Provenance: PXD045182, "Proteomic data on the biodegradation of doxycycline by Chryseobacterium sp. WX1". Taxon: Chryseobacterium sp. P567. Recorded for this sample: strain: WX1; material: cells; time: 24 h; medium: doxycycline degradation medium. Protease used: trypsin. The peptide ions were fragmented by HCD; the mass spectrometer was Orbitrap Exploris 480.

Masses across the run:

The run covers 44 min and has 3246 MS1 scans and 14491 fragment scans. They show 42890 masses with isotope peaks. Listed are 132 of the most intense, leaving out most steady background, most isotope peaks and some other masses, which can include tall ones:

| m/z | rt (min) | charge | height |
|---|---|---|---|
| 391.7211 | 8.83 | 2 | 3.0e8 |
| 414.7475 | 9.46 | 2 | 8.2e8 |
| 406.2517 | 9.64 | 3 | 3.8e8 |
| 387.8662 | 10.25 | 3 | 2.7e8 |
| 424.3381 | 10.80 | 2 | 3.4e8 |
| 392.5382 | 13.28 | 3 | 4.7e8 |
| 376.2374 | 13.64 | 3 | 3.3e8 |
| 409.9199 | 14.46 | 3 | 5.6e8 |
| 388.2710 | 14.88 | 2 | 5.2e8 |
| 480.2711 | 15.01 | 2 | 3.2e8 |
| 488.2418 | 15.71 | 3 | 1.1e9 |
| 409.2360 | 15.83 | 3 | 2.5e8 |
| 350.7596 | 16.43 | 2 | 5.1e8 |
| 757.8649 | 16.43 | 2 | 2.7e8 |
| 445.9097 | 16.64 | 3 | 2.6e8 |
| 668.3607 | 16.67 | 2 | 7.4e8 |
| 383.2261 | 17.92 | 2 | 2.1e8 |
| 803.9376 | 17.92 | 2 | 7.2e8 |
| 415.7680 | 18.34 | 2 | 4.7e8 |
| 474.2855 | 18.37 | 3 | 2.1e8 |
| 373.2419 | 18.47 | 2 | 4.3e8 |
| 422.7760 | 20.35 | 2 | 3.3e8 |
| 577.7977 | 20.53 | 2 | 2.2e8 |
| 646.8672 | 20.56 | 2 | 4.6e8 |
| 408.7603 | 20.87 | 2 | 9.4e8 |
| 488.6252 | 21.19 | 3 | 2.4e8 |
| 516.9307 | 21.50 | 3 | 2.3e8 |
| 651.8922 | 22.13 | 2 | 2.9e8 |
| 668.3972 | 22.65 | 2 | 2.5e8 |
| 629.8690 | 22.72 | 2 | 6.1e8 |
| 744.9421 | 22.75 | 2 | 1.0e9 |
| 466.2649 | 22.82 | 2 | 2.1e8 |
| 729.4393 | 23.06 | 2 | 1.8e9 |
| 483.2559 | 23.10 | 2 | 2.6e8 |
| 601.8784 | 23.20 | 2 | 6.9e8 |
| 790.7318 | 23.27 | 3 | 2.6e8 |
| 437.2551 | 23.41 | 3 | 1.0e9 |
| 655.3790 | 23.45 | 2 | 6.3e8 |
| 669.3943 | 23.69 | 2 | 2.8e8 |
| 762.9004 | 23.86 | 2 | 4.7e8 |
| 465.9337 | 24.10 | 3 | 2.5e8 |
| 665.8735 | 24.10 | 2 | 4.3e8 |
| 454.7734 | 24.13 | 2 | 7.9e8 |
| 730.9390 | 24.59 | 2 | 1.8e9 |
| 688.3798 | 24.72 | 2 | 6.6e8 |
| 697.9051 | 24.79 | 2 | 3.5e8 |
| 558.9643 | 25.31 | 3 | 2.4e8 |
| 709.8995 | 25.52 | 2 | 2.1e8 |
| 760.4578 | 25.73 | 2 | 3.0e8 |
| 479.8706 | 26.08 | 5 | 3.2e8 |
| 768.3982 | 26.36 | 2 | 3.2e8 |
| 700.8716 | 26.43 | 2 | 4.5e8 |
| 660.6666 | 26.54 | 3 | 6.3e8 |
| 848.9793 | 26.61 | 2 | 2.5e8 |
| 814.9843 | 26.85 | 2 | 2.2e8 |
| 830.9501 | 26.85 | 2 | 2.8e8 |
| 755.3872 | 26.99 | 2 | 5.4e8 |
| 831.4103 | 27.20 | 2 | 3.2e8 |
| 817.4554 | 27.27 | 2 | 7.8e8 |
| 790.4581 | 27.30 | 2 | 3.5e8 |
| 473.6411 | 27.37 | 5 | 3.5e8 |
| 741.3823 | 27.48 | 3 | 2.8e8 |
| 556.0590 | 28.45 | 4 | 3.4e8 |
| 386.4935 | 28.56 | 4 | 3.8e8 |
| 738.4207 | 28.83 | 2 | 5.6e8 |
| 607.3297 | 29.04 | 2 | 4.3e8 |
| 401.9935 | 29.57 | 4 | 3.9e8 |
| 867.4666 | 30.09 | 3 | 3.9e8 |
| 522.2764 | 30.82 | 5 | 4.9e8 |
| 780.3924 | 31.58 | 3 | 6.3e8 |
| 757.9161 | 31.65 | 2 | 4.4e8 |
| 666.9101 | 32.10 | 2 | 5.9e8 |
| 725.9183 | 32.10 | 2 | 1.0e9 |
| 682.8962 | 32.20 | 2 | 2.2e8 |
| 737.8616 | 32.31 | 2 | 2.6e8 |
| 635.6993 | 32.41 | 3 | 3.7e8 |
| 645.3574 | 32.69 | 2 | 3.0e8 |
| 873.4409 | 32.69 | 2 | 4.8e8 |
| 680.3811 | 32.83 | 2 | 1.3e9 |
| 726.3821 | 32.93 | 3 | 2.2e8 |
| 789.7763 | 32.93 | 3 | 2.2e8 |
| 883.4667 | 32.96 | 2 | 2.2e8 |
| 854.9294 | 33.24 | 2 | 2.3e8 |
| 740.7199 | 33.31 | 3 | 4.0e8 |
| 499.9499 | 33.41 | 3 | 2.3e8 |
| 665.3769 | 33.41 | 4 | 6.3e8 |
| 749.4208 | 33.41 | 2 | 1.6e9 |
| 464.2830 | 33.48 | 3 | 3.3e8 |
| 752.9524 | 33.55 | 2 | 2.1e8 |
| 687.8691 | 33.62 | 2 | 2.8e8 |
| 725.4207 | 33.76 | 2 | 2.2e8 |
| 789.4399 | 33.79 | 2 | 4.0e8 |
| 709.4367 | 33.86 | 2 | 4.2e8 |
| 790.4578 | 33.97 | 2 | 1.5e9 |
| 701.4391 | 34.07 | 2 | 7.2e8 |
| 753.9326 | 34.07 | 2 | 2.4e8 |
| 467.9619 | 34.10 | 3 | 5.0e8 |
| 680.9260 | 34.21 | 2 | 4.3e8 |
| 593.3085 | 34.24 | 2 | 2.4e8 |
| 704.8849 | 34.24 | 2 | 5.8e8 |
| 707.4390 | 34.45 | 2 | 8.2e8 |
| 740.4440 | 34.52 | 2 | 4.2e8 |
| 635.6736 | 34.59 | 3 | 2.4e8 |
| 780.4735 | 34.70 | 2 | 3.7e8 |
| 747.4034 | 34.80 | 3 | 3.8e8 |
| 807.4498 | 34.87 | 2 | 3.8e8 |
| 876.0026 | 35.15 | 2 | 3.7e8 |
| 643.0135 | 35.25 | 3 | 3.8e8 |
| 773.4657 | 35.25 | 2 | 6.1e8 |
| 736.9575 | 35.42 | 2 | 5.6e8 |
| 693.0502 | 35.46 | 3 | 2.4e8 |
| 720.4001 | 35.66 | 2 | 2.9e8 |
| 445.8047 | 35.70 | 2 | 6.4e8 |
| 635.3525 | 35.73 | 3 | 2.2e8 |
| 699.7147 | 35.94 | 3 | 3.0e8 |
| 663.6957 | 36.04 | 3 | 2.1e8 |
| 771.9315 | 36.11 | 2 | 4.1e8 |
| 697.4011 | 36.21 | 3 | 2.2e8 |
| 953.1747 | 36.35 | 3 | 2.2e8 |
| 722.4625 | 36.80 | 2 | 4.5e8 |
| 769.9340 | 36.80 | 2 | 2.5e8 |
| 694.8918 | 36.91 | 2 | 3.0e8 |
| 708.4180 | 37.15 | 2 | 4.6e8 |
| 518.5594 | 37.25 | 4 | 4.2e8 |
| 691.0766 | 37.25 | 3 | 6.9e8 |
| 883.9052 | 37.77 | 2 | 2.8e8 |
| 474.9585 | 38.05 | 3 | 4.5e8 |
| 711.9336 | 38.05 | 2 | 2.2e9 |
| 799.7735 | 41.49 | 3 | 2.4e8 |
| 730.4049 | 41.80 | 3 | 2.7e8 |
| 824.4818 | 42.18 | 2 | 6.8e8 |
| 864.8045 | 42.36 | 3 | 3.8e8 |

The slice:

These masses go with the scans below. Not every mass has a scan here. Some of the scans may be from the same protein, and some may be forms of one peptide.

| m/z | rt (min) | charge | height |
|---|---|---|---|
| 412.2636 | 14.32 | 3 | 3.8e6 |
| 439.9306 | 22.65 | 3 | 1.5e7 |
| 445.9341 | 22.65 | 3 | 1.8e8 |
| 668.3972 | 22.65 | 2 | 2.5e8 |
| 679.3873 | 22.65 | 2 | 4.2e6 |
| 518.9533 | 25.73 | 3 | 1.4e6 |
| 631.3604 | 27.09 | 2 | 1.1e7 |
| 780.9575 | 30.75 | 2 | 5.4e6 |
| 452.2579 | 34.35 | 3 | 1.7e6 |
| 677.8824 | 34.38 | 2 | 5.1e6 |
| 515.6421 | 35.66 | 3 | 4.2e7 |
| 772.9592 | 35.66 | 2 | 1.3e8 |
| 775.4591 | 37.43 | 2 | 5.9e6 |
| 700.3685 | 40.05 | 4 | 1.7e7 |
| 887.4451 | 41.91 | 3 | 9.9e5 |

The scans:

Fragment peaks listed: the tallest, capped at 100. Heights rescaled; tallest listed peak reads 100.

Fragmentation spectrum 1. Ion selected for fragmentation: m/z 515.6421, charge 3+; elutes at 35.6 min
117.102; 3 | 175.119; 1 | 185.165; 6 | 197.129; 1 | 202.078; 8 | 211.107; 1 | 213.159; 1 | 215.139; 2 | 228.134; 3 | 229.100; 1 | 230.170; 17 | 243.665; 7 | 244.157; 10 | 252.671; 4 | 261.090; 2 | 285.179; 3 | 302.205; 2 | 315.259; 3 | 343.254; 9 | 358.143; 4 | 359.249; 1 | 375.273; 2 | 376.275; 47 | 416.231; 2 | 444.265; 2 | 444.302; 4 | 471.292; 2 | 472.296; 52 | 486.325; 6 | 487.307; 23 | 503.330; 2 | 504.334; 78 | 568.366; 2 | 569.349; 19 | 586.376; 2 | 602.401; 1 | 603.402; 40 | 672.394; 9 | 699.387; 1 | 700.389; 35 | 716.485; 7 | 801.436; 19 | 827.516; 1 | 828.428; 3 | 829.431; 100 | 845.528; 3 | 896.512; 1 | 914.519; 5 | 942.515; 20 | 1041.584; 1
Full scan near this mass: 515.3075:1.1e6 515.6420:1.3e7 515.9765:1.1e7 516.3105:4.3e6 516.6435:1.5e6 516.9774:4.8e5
Call: [TMT6plex]-LEPMEIVQK[TMT6plex]
Posterior probability: 99%
Other contenders: n/a
Fragment ions: IV-CO internal at 185.165 | IV internal at 213.159 | VQ internal at 228.134 | PM internal at 229.100 | cleaved tag at 230.170 | y2-NH3++ at 244.157 | y2++ at 252.671 | ME internal at 261.090 | y3++ at 302.205 | a1 at 315.259 | b1 at 343.254 | EPM internal at 358.143 | y1-NH3 at 359.249 | y1 at 376.275 | a2 at 444.302 | b2 at 472.296 | y2-H2O at 486.325 | y2-NH3 at 487.307 | y2 at 504.334 | b3 at 569.349 | y3-NH3 at 586.376 | y3 at 603.402 | a4 at 672.394 | b4 at 700.389 | y4 at 716.485 | a5 at 801.436 | y5-H2O at 827.516 | b5 at 829.431 | y5 at 845.528 | a6 at 914.519 | b6 at 942.515 | b7 at 1041.584

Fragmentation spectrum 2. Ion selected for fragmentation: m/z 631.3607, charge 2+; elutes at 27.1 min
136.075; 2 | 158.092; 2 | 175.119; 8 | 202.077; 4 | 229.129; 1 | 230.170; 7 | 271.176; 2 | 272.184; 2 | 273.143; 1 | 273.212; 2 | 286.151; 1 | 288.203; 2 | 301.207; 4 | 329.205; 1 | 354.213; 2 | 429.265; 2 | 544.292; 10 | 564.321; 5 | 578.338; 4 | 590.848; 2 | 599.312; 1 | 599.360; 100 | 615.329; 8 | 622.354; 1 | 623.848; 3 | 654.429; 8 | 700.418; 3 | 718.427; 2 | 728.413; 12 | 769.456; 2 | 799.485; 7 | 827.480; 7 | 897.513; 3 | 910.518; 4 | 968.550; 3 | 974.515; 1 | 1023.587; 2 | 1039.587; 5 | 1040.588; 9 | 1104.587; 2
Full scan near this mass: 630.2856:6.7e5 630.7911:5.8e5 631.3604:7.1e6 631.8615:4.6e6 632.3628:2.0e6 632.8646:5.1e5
Call: [TMT6plex]-AQDAIVM[Oxidation]LR
Posterior probability: 99%
Other contenders: n/a
Fragment ions: y1-NH3 at 158.092 | y1 at 175.119 | cleaved tag at 230.170 | y2-NH3 at 271.176 | a1 at 273.212 | y2 at 288.203 | b1 at 301.207 | b2 at 429.265 | b3 at 544.292 | prec-CH4SO++ at 599.360 | b4 at 615.329 | prec-H2O++ at 622.354 | y6-CH4SO at 654.429 | a5 at 700.418 | y6 at 718.427 | b5 at 728.413 | y7-CH4SO at 769.456 | a6 at 799.485 | b6 at 827.480 | y8-CH4SO at 897.513 | b7-CH4SO at 910.518 | b7 at 974.515

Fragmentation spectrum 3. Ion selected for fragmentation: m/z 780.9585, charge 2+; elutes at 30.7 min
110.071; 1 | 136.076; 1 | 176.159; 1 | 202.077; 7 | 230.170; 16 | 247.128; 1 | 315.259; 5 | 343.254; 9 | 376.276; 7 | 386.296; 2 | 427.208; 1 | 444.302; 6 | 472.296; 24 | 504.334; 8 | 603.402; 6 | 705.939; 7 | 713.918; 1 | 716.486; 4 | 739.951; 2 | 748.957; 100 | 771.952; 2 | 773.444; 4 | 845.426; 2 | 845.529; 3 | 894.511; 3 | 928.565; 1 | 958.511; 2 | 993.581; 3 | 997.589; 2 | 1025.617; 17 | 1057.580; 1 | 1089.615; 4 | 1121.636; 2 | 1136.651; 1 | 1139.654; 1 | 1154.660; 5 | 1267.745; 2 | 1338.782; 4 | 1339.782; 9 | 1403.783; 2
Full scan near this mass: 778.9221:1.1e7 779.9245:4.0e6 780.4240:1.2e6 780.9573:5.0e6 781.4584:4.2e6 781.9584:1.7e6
Compared with scan 1, the neutral mass is about 16.00 Da heavier. Recurring here: scan 1's b1, b2, y1, y2, y3, y4 and y5. Shifted by that mass: that scan's b5 to 845.426, b6 to 958.511, b7 to 1057.580.
Call: [TMT6plex]-LEPM[Oxidation]EIVQK[TMT6plex]
Posterior probability: 99%
Other contenders: n/a
Fragment ions: cleaved tag at 230.170 | a1 at 315.259 | b1 at 343.254 | y1 at 376.276 | a2 at 444.302 | b2 at 472.296 | y2 at 504.334 | y3 at 603.402 | y4 at 716.486 | prec-CH4SO++ at 748.957 | prec-H2O++ at 771.952 | b5 at 845.426 | y5 at 845.529 | b6-CH4SO at 894.511 | y6-CH4SO at 928.565 | b6 at 958.511 | b7-CH4SO at 993.581 | y7-CH4SO at 1025.617 | b7 at 1057.580 | y7 at 1089.615 | b8-CH4SO at 1121.636 | y8-CH4SO at 1154.660

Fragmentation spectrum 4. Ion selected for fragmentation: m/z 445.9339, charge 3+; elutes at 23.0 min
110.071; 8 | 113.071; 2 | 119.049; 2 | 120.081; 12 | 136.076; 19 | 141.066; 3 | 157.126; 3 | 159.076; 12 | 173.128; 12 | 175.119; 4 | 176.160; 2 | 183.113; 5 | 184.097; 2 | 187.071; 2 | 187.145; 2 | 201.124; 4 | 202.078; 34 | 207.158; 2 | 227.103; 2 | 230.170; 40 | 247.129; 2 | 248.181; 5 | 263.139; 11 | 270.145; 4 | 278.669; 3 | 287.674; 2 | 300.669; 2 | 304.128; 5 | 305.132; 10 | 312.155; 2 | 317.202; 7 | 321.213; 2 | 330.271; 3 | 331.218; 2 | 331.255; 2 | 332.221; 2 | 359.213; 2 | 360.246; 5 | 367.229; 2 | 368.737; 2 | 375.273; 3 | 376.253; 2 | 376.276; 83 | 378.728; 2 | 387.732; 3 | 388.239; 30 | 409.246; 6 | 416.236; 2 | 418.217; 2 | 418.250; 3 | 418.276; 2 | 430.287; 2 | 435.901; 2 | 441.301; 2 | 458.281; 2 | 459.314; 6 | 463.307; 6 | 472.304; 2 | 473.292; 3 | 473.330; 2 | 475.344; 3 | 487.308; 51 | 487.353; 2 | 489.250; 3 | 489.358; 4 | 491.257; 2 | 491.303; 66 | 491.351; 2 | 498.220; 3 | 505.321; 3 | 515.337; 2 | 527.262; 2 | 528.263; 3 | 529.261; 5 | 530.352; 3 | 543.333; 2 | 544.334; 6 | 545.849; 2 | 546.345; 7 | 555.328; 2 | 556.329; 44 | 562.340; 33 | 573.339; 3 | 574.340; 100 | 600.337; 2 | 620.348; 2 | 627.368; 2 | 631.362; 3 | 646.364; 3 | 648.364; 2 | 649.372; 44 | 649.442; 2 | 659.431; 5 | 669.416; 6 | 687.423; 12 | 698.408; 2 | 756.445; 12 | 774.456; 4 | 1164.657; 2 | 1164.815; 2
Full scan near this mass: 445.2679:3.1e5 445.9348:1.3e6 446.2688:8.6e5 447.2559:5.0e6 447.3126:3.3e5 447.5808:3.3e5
Call: [TMT6plex]-SAVSISADK[TMT6plex]
Posterior probability: 99%
Other contenders: n/a
Fragment ions: SA-H2O internal at 141.066 | SA internal at 159.076 | SI-CO internal at 173.128 | SI-H2O internal at 183.113 | AD internal at 187.071 | SI internal at 201.124 | cleaved tag at 230.170 | b1 at 317.202 | a2 at 360.246 | y1 at 376.276 | b2 at 388.239 | a3 at 459.314 | y2-H2O at 473.292 | b3 at 487.308 | y2 at 491.303 | y3-H2O at 544.334 | a4 at 546.345 | b4-H2O at 556.329 | y3 at 562.340 | b4 at 574.340 | y4-H2O at 631.362 | y4 at 649.372 | a5 at 659.431 | b5-H2O at 669.416 | b5 at 687.423 | b6-H2O at 756.445 | b6 at 774.456

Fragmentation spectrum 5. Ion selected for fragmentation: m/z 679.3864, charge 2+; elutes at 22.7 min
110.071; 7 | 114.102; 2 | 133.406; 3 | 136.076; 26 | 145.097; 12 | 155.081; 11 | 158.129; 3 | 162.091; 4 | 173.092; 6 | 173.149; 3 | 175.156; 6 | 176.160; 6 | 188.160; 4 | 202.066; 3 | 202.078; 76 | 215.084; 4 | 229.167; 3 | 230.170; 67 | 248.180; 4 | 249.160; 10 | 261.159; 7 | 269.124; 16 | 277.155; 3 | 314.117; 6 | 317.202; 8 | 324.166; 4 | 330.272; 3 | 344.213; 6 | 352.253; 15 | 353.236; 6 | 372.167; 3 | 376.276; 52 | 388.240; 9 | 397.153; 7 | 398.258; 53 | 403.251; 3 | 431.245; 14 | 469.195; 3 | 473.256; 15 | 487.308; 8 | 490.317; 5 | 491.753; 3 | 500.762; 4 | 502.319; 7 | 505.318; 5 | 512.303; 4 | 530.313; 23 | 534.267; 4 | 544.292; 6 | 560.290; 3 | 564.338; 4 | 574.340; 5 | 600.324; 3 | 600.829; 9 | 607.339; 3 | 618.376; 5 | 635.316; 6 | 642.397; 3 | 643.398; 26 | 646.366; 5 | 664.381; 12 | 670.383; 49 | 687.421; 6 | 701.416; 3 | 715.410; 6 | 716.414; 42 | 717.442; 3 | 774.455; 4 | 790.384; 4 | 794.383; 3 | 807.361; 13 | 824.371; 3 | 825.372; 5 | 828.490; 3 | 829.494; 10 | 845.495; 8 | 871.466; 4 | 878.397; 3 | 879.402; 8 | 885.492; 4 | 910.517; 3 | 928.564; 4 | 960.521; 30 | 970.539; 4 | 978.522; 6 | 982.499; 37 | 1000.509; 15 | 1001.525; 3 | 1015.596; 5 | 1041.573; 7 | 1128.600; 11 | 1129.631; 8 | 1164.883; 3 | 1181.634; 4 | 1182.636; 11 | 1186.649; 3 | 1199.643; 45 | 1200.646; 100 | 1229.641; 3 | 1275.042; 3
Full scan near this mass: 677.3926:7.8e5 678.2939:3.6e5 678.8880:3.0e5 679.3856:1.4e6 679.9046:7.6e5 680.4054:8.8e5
Relative to scan 4, this peptide measures about 21.98 Da heavier. The peaks in common include scan 4's b1, b2, b3, b4, b5, b6 and y1.
Call: [TMT6plex]-SAVSISADK[TMT6plex] and a sodium ion in place of a proton (+21.982 Da), position not fixed by the fragments
Posterior probability: 90%
Other contenders: n/a
Fragment ions: cleaved tag at 230.170 | b1 at 317.202 | y1 at 376.276 | b2 at 388.240 | b3 at 487.308 | b4 at 574.340 | prec-H2O++ at 670.383 | b5 at 687.421 | b6 at 774.455 | b7 at 845.495 | y6 at 871.466 | y7 at 970.539 | b8 at 982.499 | y8 at 1041.573

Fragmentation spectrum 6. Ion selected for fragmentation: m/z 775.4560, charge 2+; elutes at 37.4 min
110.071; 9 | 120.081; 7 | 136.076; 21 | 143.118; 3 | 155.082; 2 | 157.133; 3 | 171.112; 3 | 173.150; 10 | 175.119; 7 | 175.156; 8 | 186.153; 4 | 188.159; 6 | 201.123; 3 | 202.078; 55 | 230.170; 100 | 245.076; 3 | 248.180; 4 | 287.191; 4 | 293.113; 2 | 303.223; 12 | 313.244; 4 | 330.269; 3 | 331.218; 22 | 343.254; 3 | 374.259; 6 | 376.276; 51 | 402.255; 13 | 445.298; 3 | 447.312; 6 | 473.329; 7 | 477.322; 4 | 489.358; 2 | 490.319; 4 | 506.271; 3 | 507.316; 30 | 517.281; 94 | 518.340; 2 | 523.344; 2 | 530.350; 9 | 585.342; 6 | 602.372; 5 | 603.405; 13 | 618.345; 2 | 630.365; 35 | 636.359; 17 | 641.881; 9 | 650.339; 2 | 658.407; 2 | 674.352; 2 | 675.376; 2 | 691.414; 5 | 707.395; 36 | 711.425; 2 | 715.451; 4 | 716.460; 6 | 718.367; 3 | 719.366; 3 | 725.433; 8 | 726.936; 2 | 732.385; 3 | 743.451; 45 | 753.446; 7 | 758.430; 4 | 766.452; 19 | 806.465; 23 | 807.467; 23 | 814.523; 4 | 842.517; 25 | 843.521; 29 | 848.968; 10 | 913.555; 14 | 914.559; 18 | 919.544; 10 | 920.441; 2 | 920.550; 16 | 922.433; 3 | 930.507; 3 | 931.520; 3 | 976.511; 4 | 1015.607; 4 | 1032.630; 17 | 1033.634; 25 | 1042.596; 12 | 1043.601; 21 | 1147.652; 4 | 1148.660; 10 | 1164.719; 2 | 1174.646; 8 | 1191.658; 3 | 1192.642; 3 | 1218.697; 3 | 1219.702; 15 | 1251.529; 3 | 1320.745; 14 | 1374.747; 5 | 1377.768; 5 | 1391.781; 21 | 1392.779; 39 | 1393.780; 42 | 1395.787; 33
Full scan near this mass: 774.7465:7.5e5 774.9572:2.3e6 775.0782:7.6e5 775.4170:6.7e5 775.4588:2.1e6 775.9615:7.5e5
Call: [TMT6plex]-TADLLVAEMK[TMT6plex] selected as M+1
Posterior probability: 99%
Other contenders: n/a
Fragment ions: VA-CO internal at 143.118 | VA internal at 171.112 | cleaved tag at 230.170 | a1 at 303.223 | b1 at 331.218 | a2 at 374.259 | y1 at 376.276 | b2 at 402.255 | y2 at 507.316 | b3 at 517.281 | a4 at 602.372 | y3-H2O at 618.345 | b4 at 630.365 | y3 at 636.359 | y4 at 707.395 | a5 at 715.451 | a5 iso1 at 716.460 | b5-H2O at 725.433 | b5 at 743.451 | y5 at 806.465 | y5 iso1 at 807.467 | a6 at 814.523 | b6 at 842.517 | b6 iso1 at 843.521 | b7 at 913.555 | b7 iso1 at 914.559 | y6 at 919.544 | y6 iso1 at 920.550 | y7-NH3 at 1015.607 | y7 at 1032.630 | y7 iso1 at 1033.634 | b8 at 1042.596 | b8 iso1 at 1043.601 | y8 at 1147.652 | y8 iso1 at 1148.660 | y9 at 1218.697 | y9 iso1 at 1219.702

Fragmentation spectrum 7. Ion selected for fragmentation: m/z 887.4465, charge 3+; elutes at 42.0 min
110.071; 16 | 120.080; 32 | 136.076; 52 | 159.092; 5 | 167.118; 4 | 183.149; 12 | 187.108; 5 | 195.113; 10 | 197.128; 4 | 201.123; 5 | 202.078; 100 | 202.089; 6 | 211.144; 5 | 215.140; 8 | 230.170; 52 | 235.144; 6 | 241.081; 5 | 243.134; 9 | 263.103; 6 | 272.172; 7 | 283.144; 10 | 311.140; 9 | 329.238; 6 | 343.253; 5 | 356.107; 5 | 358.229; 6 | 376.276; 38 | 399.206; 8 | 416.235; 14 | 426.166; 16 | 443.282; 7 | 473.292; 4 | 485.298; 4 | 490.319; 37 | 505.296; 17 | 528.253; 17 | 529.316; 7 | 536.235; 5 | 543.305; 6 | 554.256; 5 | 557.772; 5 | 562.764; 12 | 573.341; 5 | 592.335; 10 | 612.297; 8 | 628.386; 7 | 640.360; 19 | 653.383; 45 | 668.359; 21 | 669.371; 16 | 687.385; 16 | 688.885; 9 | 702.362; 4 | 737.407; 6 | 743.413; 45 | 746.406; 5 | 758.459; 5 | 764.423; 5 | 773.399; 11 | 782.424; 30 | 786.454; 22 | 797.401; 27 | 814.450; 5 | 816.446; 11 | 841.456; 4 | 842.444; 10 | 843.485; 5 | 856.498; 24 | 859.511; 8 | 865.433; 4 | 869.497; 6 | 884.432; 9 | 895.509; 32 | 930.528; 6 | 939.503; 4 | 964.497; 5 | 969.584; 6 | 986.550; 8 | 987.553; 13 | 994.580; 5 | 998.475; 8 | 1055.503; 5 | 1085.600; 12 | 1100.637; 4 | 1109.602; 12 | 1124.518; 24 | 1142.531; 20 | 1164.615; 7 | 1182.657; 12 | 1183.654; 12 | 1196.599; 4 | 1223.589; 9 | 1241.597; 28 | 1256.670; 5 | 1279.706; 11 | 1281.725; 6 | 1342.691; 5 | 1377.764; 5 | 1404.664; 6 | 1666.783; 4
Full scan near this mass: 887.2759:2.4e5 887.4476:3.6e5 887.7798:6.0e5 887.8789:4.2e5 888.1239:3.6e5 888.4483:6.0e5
Call: [TMT6plex]-GFAYESNGSVYFDVLEYNK[TMT6plex]
Posterior probability: 99%
Other contenders: n/a
Fragment ions: Imm-F at 120.080 | Imm-Y at 136.076 | cleaved tag at 230.170 | y1 at 376.276 | YFD internal at 426.166 | y2-NH3 at 473.292 | y2 at 490.319 | b3 at 505.296 | y3 at 653.383 | b4 at 668.359 | y4 at 782.424 | b5 at 797.401 | b6 at 884.432 | y5 at 895.509 | y6 at 994.580 | b7 at 998.475 | b8 at 1055.503 | y7 at 1109.602 | b9-H2O at 1124.518 | b9 at 1142.531 | b10-H2O at 1223.589 | b10 at 1241.597 | y8 at 1256.670 | b11 at 1404.664

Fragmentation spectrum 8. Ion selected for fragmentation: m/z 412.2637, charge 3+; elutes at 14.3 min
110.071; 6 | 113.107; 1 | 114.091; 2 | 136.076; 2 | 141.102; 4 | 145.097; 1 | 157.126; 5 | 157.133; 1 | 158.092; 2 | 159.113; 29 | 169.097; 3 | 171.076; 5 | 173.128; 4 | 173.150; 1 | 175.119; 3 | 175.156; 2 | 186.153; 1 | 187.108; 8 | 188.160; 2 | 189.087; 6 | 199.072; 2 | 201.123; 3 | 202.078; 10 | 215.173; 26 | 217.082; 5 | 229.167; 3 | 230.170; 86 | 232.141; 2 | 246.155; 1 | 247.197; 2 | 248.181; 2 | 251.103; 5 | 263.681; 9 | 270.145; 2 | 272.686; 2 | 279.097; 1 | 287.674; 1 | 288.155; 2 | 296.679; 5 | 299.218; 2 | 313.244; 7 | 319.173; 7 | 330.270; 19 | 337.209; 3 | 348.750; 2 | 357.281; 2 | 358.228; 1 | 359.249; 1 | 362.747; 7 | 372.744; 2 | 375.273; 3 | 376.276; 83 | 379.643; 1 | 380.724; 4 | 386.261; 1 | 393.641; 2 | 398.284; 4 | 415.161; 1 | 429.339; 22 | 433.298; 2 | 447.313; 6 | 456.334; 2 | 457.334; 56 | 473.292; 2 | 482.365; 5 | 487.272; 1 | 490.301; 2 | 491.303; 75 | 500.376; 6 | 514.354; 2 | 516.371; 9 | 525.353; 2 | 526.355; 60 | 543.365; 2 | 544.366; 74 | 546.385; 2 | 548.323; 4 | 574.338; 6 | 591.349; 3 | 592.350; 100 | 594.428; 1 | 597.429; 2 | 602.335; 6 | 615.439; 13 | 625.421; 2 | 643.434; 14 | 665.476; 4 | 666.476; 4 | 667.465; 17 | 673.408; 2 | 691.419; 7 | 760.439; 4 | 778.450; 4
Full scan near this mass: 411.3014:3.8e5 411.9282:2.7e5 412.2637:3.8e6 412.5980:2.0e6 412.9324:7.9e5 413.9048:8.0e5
Call: K[TMT6plex]VSVTDK[TMT6plex]
Posterior probability: 70%
Other contenders: n/a
Fragment ions: VS-CO internal at 159.113 | VS-H2O internal at 169.097 | VT-CO internal at 173.128 | VS internal at 187.108 | TD-CO internal at 189.087 | TD-H2O internal at 199.072 | VT internal at 201.123 | TD internal at 217.082 | cleaved tag at 230.170 | y2++ at 246.155 | b3-H2O++ at 263.681 | SVT-H2O internal at 270.145 | b3++ at 272.686 | y3-H2O++ at 287.674 | SVT internal at 288.155 | y3++ at 296.679 | a1 at 330.270 | y4-H2O++ at 337.209 | y1-NH3 at 359.249 | b5++ at 372.744 | y1 at 376.276 | y5-H2O++ at 380.724 | a2 at 429.339 | b2 at 457.334 | y2-H2O at 473.292 | y2 at 491.303 | a3 at 516.371 | b3-H2O at 526.355 | b3 at 544.366 | y3-H2O at 574.338 | y3 at 592.350 | a4 at 615.439 | b4-H2O at 625.421 | b4 at 643.434 | y4-H2O at 673.408 | y4 at 691.419 | y5-H2O at 760.439 | y5 at 778.450

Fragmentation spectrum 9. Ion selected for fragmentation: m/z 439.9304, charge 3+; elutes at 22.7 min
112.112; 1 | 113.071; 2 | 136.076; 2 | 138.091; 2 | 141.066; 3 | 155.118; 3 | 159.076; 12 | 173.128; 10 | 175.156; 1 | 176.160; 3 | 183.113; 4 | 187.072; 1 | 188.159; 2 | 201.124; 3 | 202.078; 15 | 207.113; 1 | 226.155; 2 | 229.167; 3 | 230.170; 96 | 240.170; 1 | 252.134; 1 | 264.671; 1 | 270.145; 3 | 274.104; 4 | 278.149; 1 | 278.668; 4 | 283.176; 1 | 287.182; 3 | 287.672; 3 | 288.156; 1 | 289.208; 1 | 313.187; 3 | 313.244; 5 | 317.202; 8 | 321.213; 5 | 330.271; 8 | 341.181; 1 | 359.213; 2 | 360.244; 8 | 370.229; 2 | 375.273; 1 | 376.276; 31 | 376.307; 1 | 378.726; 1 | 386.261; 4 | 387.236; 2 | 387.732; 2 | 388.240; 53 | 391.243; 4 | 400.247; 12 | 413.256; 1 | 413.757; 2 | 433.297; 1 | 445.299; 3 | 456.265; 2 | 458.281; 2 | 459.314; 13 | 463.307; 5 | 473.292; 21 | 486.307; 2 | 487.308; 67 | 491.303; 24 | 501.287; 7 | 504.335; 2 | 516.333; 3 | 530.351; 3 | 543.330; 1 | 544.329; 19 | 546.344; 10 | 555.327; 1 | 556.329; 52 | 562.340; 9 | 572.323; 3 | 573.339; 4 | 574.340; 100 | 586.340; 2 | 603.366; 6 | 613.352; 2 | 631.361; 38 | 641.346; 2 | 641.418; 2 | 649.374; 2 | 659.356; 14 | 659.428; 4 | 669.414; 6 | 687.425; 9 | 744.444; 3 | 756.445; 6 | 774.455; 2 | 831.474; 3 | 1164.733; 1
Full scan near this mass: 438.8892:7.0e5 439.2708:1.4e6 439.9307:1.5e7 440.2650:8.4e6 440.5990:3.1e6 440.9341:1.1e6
Compared with scan 4, the neutral mass is about 18.01 Da lighter. The peaks in common include that scan's b1, b2, b3, b4, b5, b6 and y1. Moved by the same mass: scan 4's y2 to 473.292, y3 to 544.329, y4 to 631.361.
Call: [TMT6plex]-SAVSISAD[Dehydrated]K[TMT6plex]
Posterior probability: 60%
Other contenders: [TMT6plex]-SAVSIS[Dehydrated]ADK[TMT6plex] 30%
Fragment ions, assuming the first: SA-H2O internal at 141.066 | SA internal at 159.076 | SI-CO internal at 173.128 | SI-H2O internal at 183.113 | SI internal at 201.124 | cleaved tag at 230.170 | SIS-H2O internal at 270.145 | SIS internal at 288.156 | a1 at 289.208 | b1 at 317.202 | a2 at 360.244 | b2-H2O at 370.229 | y1 at 376.276 | b2 at 388.240 | y2-NH3 at 456.265 | a3 at 459.314 | y2 at 473.292 | b3 at 487.308 | y3 at 544.329 | a4 at 546.344 | b4-H2O at 556.329 | b4 at 574.340 | y4-H2O at 613.352 | y4 at 631.361 | a5 at 659.428 | b5-H2O at 669.414 | b5 at 687.425 | y5 at 744.444 | b6-H2O at 756.445 | b6 at 774.455 | y6 at 831.474

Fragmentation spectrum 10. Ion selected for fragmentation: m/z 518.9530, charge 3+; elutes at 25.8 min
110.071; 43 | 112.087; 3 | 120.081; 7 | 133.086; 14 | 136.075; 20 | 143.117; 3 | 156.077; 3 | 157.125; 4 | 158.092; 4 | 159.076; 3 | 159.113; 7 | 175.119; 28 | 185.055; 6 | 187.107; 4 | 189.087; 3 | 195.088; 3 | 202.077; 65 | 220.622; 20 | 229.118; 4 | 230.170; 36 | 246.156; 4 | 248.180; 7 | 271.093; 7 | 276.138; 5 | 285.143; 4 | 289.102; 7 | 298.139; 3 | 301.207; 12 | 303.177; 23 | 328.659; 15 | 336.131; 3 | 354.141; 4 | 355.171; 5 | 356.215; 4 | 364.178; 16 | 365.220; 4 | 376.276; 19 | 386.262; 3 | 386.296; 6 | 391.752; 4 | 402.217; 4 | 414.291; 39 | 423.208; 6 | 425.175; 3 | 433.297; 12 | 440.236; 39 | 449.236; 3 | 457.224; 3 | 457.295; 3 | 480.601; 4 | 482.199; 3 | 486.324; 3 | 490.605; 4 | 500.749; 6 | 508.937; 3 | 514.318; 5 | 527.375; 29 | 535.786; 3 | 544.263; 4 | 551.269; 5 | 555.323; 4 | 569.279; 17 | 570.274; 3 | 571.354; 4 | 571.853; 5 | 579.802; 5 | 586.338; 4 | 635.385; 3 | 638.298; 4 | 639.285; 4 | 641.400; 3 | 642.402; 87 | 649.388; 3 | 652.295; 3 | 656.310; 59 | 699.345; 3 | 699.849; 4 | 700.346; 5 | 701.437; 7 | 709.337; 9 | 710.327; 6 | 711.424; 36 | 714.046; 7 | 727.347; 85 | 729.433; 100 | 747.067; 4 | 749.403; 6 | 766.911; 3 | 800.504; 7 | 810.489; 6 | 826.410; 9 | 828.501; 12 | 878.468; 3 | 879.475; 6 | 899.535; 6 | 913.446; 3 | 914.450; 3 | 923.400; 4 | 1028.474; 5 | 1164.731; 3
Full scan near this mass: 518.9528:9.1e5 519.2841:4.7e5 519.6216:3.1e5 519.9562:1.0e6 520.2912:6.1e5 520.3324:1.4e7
Call: [TMT6plex]-AILDSVASEHGAR
Posterior probability: 99%
Other contenders: n/a
Fragment ions: Imm-H at 110.071 | Imm-R-NH3 at 112.087 | y1-NH3 at 158.092 | AS internal at 159.076 | SV-CO internal at 159.113 | y1 at 175.119 | SV internal at 187.107 | HG internal at 195.088 | y4++ at 220.622 | LD internal at 229.118 | cleaved tag at 230.170 | y2 at 246.156 | y5-H2O++ at 276.138 | y5++ at 285.143 | b1 at 301.207 | y3 at 303.177 | y6++ at 328.659 | SEH-H2O internal at 336.131 | SEH internal at 354.141 | y7-H2O++ at 355.171 | y7++ at 364.178 | a2 at 386.296 | b2 at 414.291 | y4-NH3 at 423.208 | ASEH internal at 425.175 | y4 at 440.236 | y9++ at 457.224 | b3 at 527.375 | y5-H2O at 551.269 | y5 at 569.279 | y6-H2O at 638.298 | y6-NH3 at 639.285 | b4 at 642.402 | y6 at 656.310 | a5 at 701.437 | y7-H2O at 709.337 | y7-NH3 at 710.327 | b5-H2O at 711.424 | y7 at 727.347 | b5 at 729.433 | a6 at 800.504 | b6-H2O at 810.489 | y8 at 826.410 | b6 at 828.501 | b7 at 899.535 | y9 at 913.446 | y9 iso1 at 914.450 | y10 at 1028.474

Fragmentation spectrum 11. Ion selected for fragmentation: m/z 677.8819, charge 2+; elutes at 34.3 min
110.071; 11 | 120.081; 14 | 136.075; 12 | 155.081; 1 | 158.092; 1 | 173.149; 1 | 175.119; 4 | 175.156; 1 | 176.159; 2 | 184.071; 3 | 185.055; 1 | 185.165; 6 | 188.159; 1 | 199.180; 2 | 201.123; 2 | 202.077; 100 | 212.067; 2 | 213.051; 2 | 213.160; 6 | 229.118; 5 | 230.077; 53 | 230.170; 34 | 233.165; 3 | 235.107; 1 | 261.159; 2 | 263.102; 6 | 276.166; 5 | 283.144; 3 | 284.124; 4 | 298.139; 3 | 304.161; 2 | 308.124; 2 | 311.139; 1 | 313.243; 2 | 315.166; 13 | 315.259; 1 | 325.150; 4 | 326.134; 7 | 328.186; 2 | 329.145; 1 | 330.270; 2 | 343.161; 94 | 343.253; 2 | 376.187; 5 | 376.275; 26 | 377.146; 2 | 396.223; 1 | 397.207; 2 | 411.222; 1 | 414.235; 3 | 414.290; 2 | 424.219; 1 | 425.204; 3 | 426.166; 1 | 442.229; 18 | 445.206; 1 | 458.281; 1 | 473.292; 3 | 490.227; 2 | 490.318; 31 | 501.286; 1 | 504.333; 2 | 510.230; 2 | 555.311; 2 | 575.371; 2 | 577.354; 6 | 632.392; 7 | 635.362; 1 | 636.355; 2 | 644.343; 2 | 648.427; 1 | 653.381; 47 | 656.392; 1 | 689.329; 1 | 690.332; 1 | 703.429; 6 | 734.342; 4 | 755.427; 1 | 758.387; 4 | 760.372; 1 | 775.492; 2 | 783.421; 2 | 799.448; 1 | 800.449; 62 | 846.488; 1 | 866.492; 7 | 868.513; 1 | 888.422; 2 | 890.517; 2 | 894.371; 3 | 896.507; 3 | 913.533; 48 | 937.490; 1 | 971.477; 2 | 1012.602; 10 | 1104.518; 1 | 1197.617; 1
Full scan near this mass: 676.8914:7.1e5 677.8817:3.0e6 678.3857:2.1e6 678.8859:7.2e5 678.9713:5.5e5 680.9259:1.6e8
Call: NDLVIFYNK[TMT6plex]
Posterior probability: 99%
Other contenders: n/a
Fragment ions: Imm-F at 120.081 | Imm-Y at 136.075 | LV-CO internal at 185.165 | DL-CO internal at 201.123 | b2-H2O at 212.067 | b2-NH3 at 213.051 | LV internal at 213.160 | DL internal at 229.118 | b2 at 230.077 | cleaved tag at 230.170 | IF-CO internal at 233.165 | IF internal at 261.159 | FY-CO internal at 283.144 | FY internal at 311.139 | a3 at 315.166 | b3-H2O at 325.150 | b3-NH3 at 326.134 | DLV internal at 328.186 | b3 at 343.161 | y1 at 376.275 | a4 at 414.235 | b4-H2O at 424.219 | b4-NH3 at 425.204 | b4 at 442.229 | y2-NH3 at 473.292 | y2 at 490.318 | b5 at 555.311 | y3-NH3 at 636.355 | y3 at 653.381 | y4-NH3 at 783.421 | y4 at 800.449 | y5-NH3 at 896.507 | y5 at 913.533 | y6 at 1012.602

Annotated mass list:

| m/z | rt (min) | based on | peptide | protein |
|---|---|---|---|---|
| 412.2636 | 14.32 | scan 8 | K[TMT6plex]VSVTDK[TMT6plex] (uncertain) | lpdA, if the peptide is right |
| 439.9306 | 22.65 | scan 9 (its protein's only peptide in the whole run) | [TMT6plex]-SAVSISAD[Dehydrated]K[TMT6plex] (site uncertain) | rplO (rests on one peptide) |
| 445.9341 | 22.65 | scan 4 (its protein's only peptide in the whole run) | [TMT6plex]-SAVSISADK[TMT6plex] | rplO (rests on one peptide) |
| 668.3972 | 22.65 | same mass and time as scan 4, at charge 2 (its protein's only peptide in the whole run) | [TMT6plex]-SAVSISADK[TMT6plex] | rplO (rests on one peptide) |
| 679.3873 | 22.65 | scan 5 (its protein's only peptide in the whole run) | [TMT6plex]-SAVSISADK[TMT6plex] with a sodium ion in place of a proton (+21.982 Da); the site is not settled | rplO (rests on one peptide) |
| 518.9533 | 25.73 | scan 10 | [TMT6plex]-AILDSVASEHGAR | atpG |
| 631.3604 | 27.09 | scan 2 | [TMT6plex]-AQDAIVM[Oxidation]LR | atpG |
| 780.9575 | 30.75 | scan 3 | [TMT6plex]-LEPM[Oxidation]EIVQK[TMT6plex] | cysS |
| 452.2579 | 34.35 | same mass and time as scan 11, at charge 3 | NDLVIFYNK[TMT6plex] | atpG |
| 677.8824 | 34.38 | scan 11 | NDLVIFYNK[TMT6plex] | atpG |
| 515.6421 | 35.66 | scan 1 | [TMT6plex]-LEPMEIVQK[TMT6plex] | cysS |
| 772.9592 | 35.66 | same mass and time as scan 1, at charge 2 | [TMT6plex]-LEPMEIVQK[TMT6plex] | cysS |
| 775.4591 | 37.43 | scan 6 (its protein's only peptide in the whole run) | [TMT6plex]-TADLLVAEMK[TMT6plex] selected as M+1 | ggt (rests on one peptide) |
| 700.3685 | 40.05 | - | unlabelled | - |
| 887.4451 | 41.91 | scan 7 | [TMT6plex]-GFAYESNGSVYFDVLEYNK[TMT6plex] | cysS |

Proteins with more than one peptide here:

- Scans 1, 3 and 7: 2 peptides of Cysteine--tRNA ligase (cysS, A0AAD0YYJ4, Chryseobacterium indologenes). These scans cover residues 94-102 and 143-161 of its 488 residues.
- Scans 2, 10 and 11: 3 peptides of ATP synthase gamma chain (atpG, A0A411DIA2, Chryseobacterium indologenes). These scans cover residues 35-43, 228-240 and 256-264 of its 287 residues.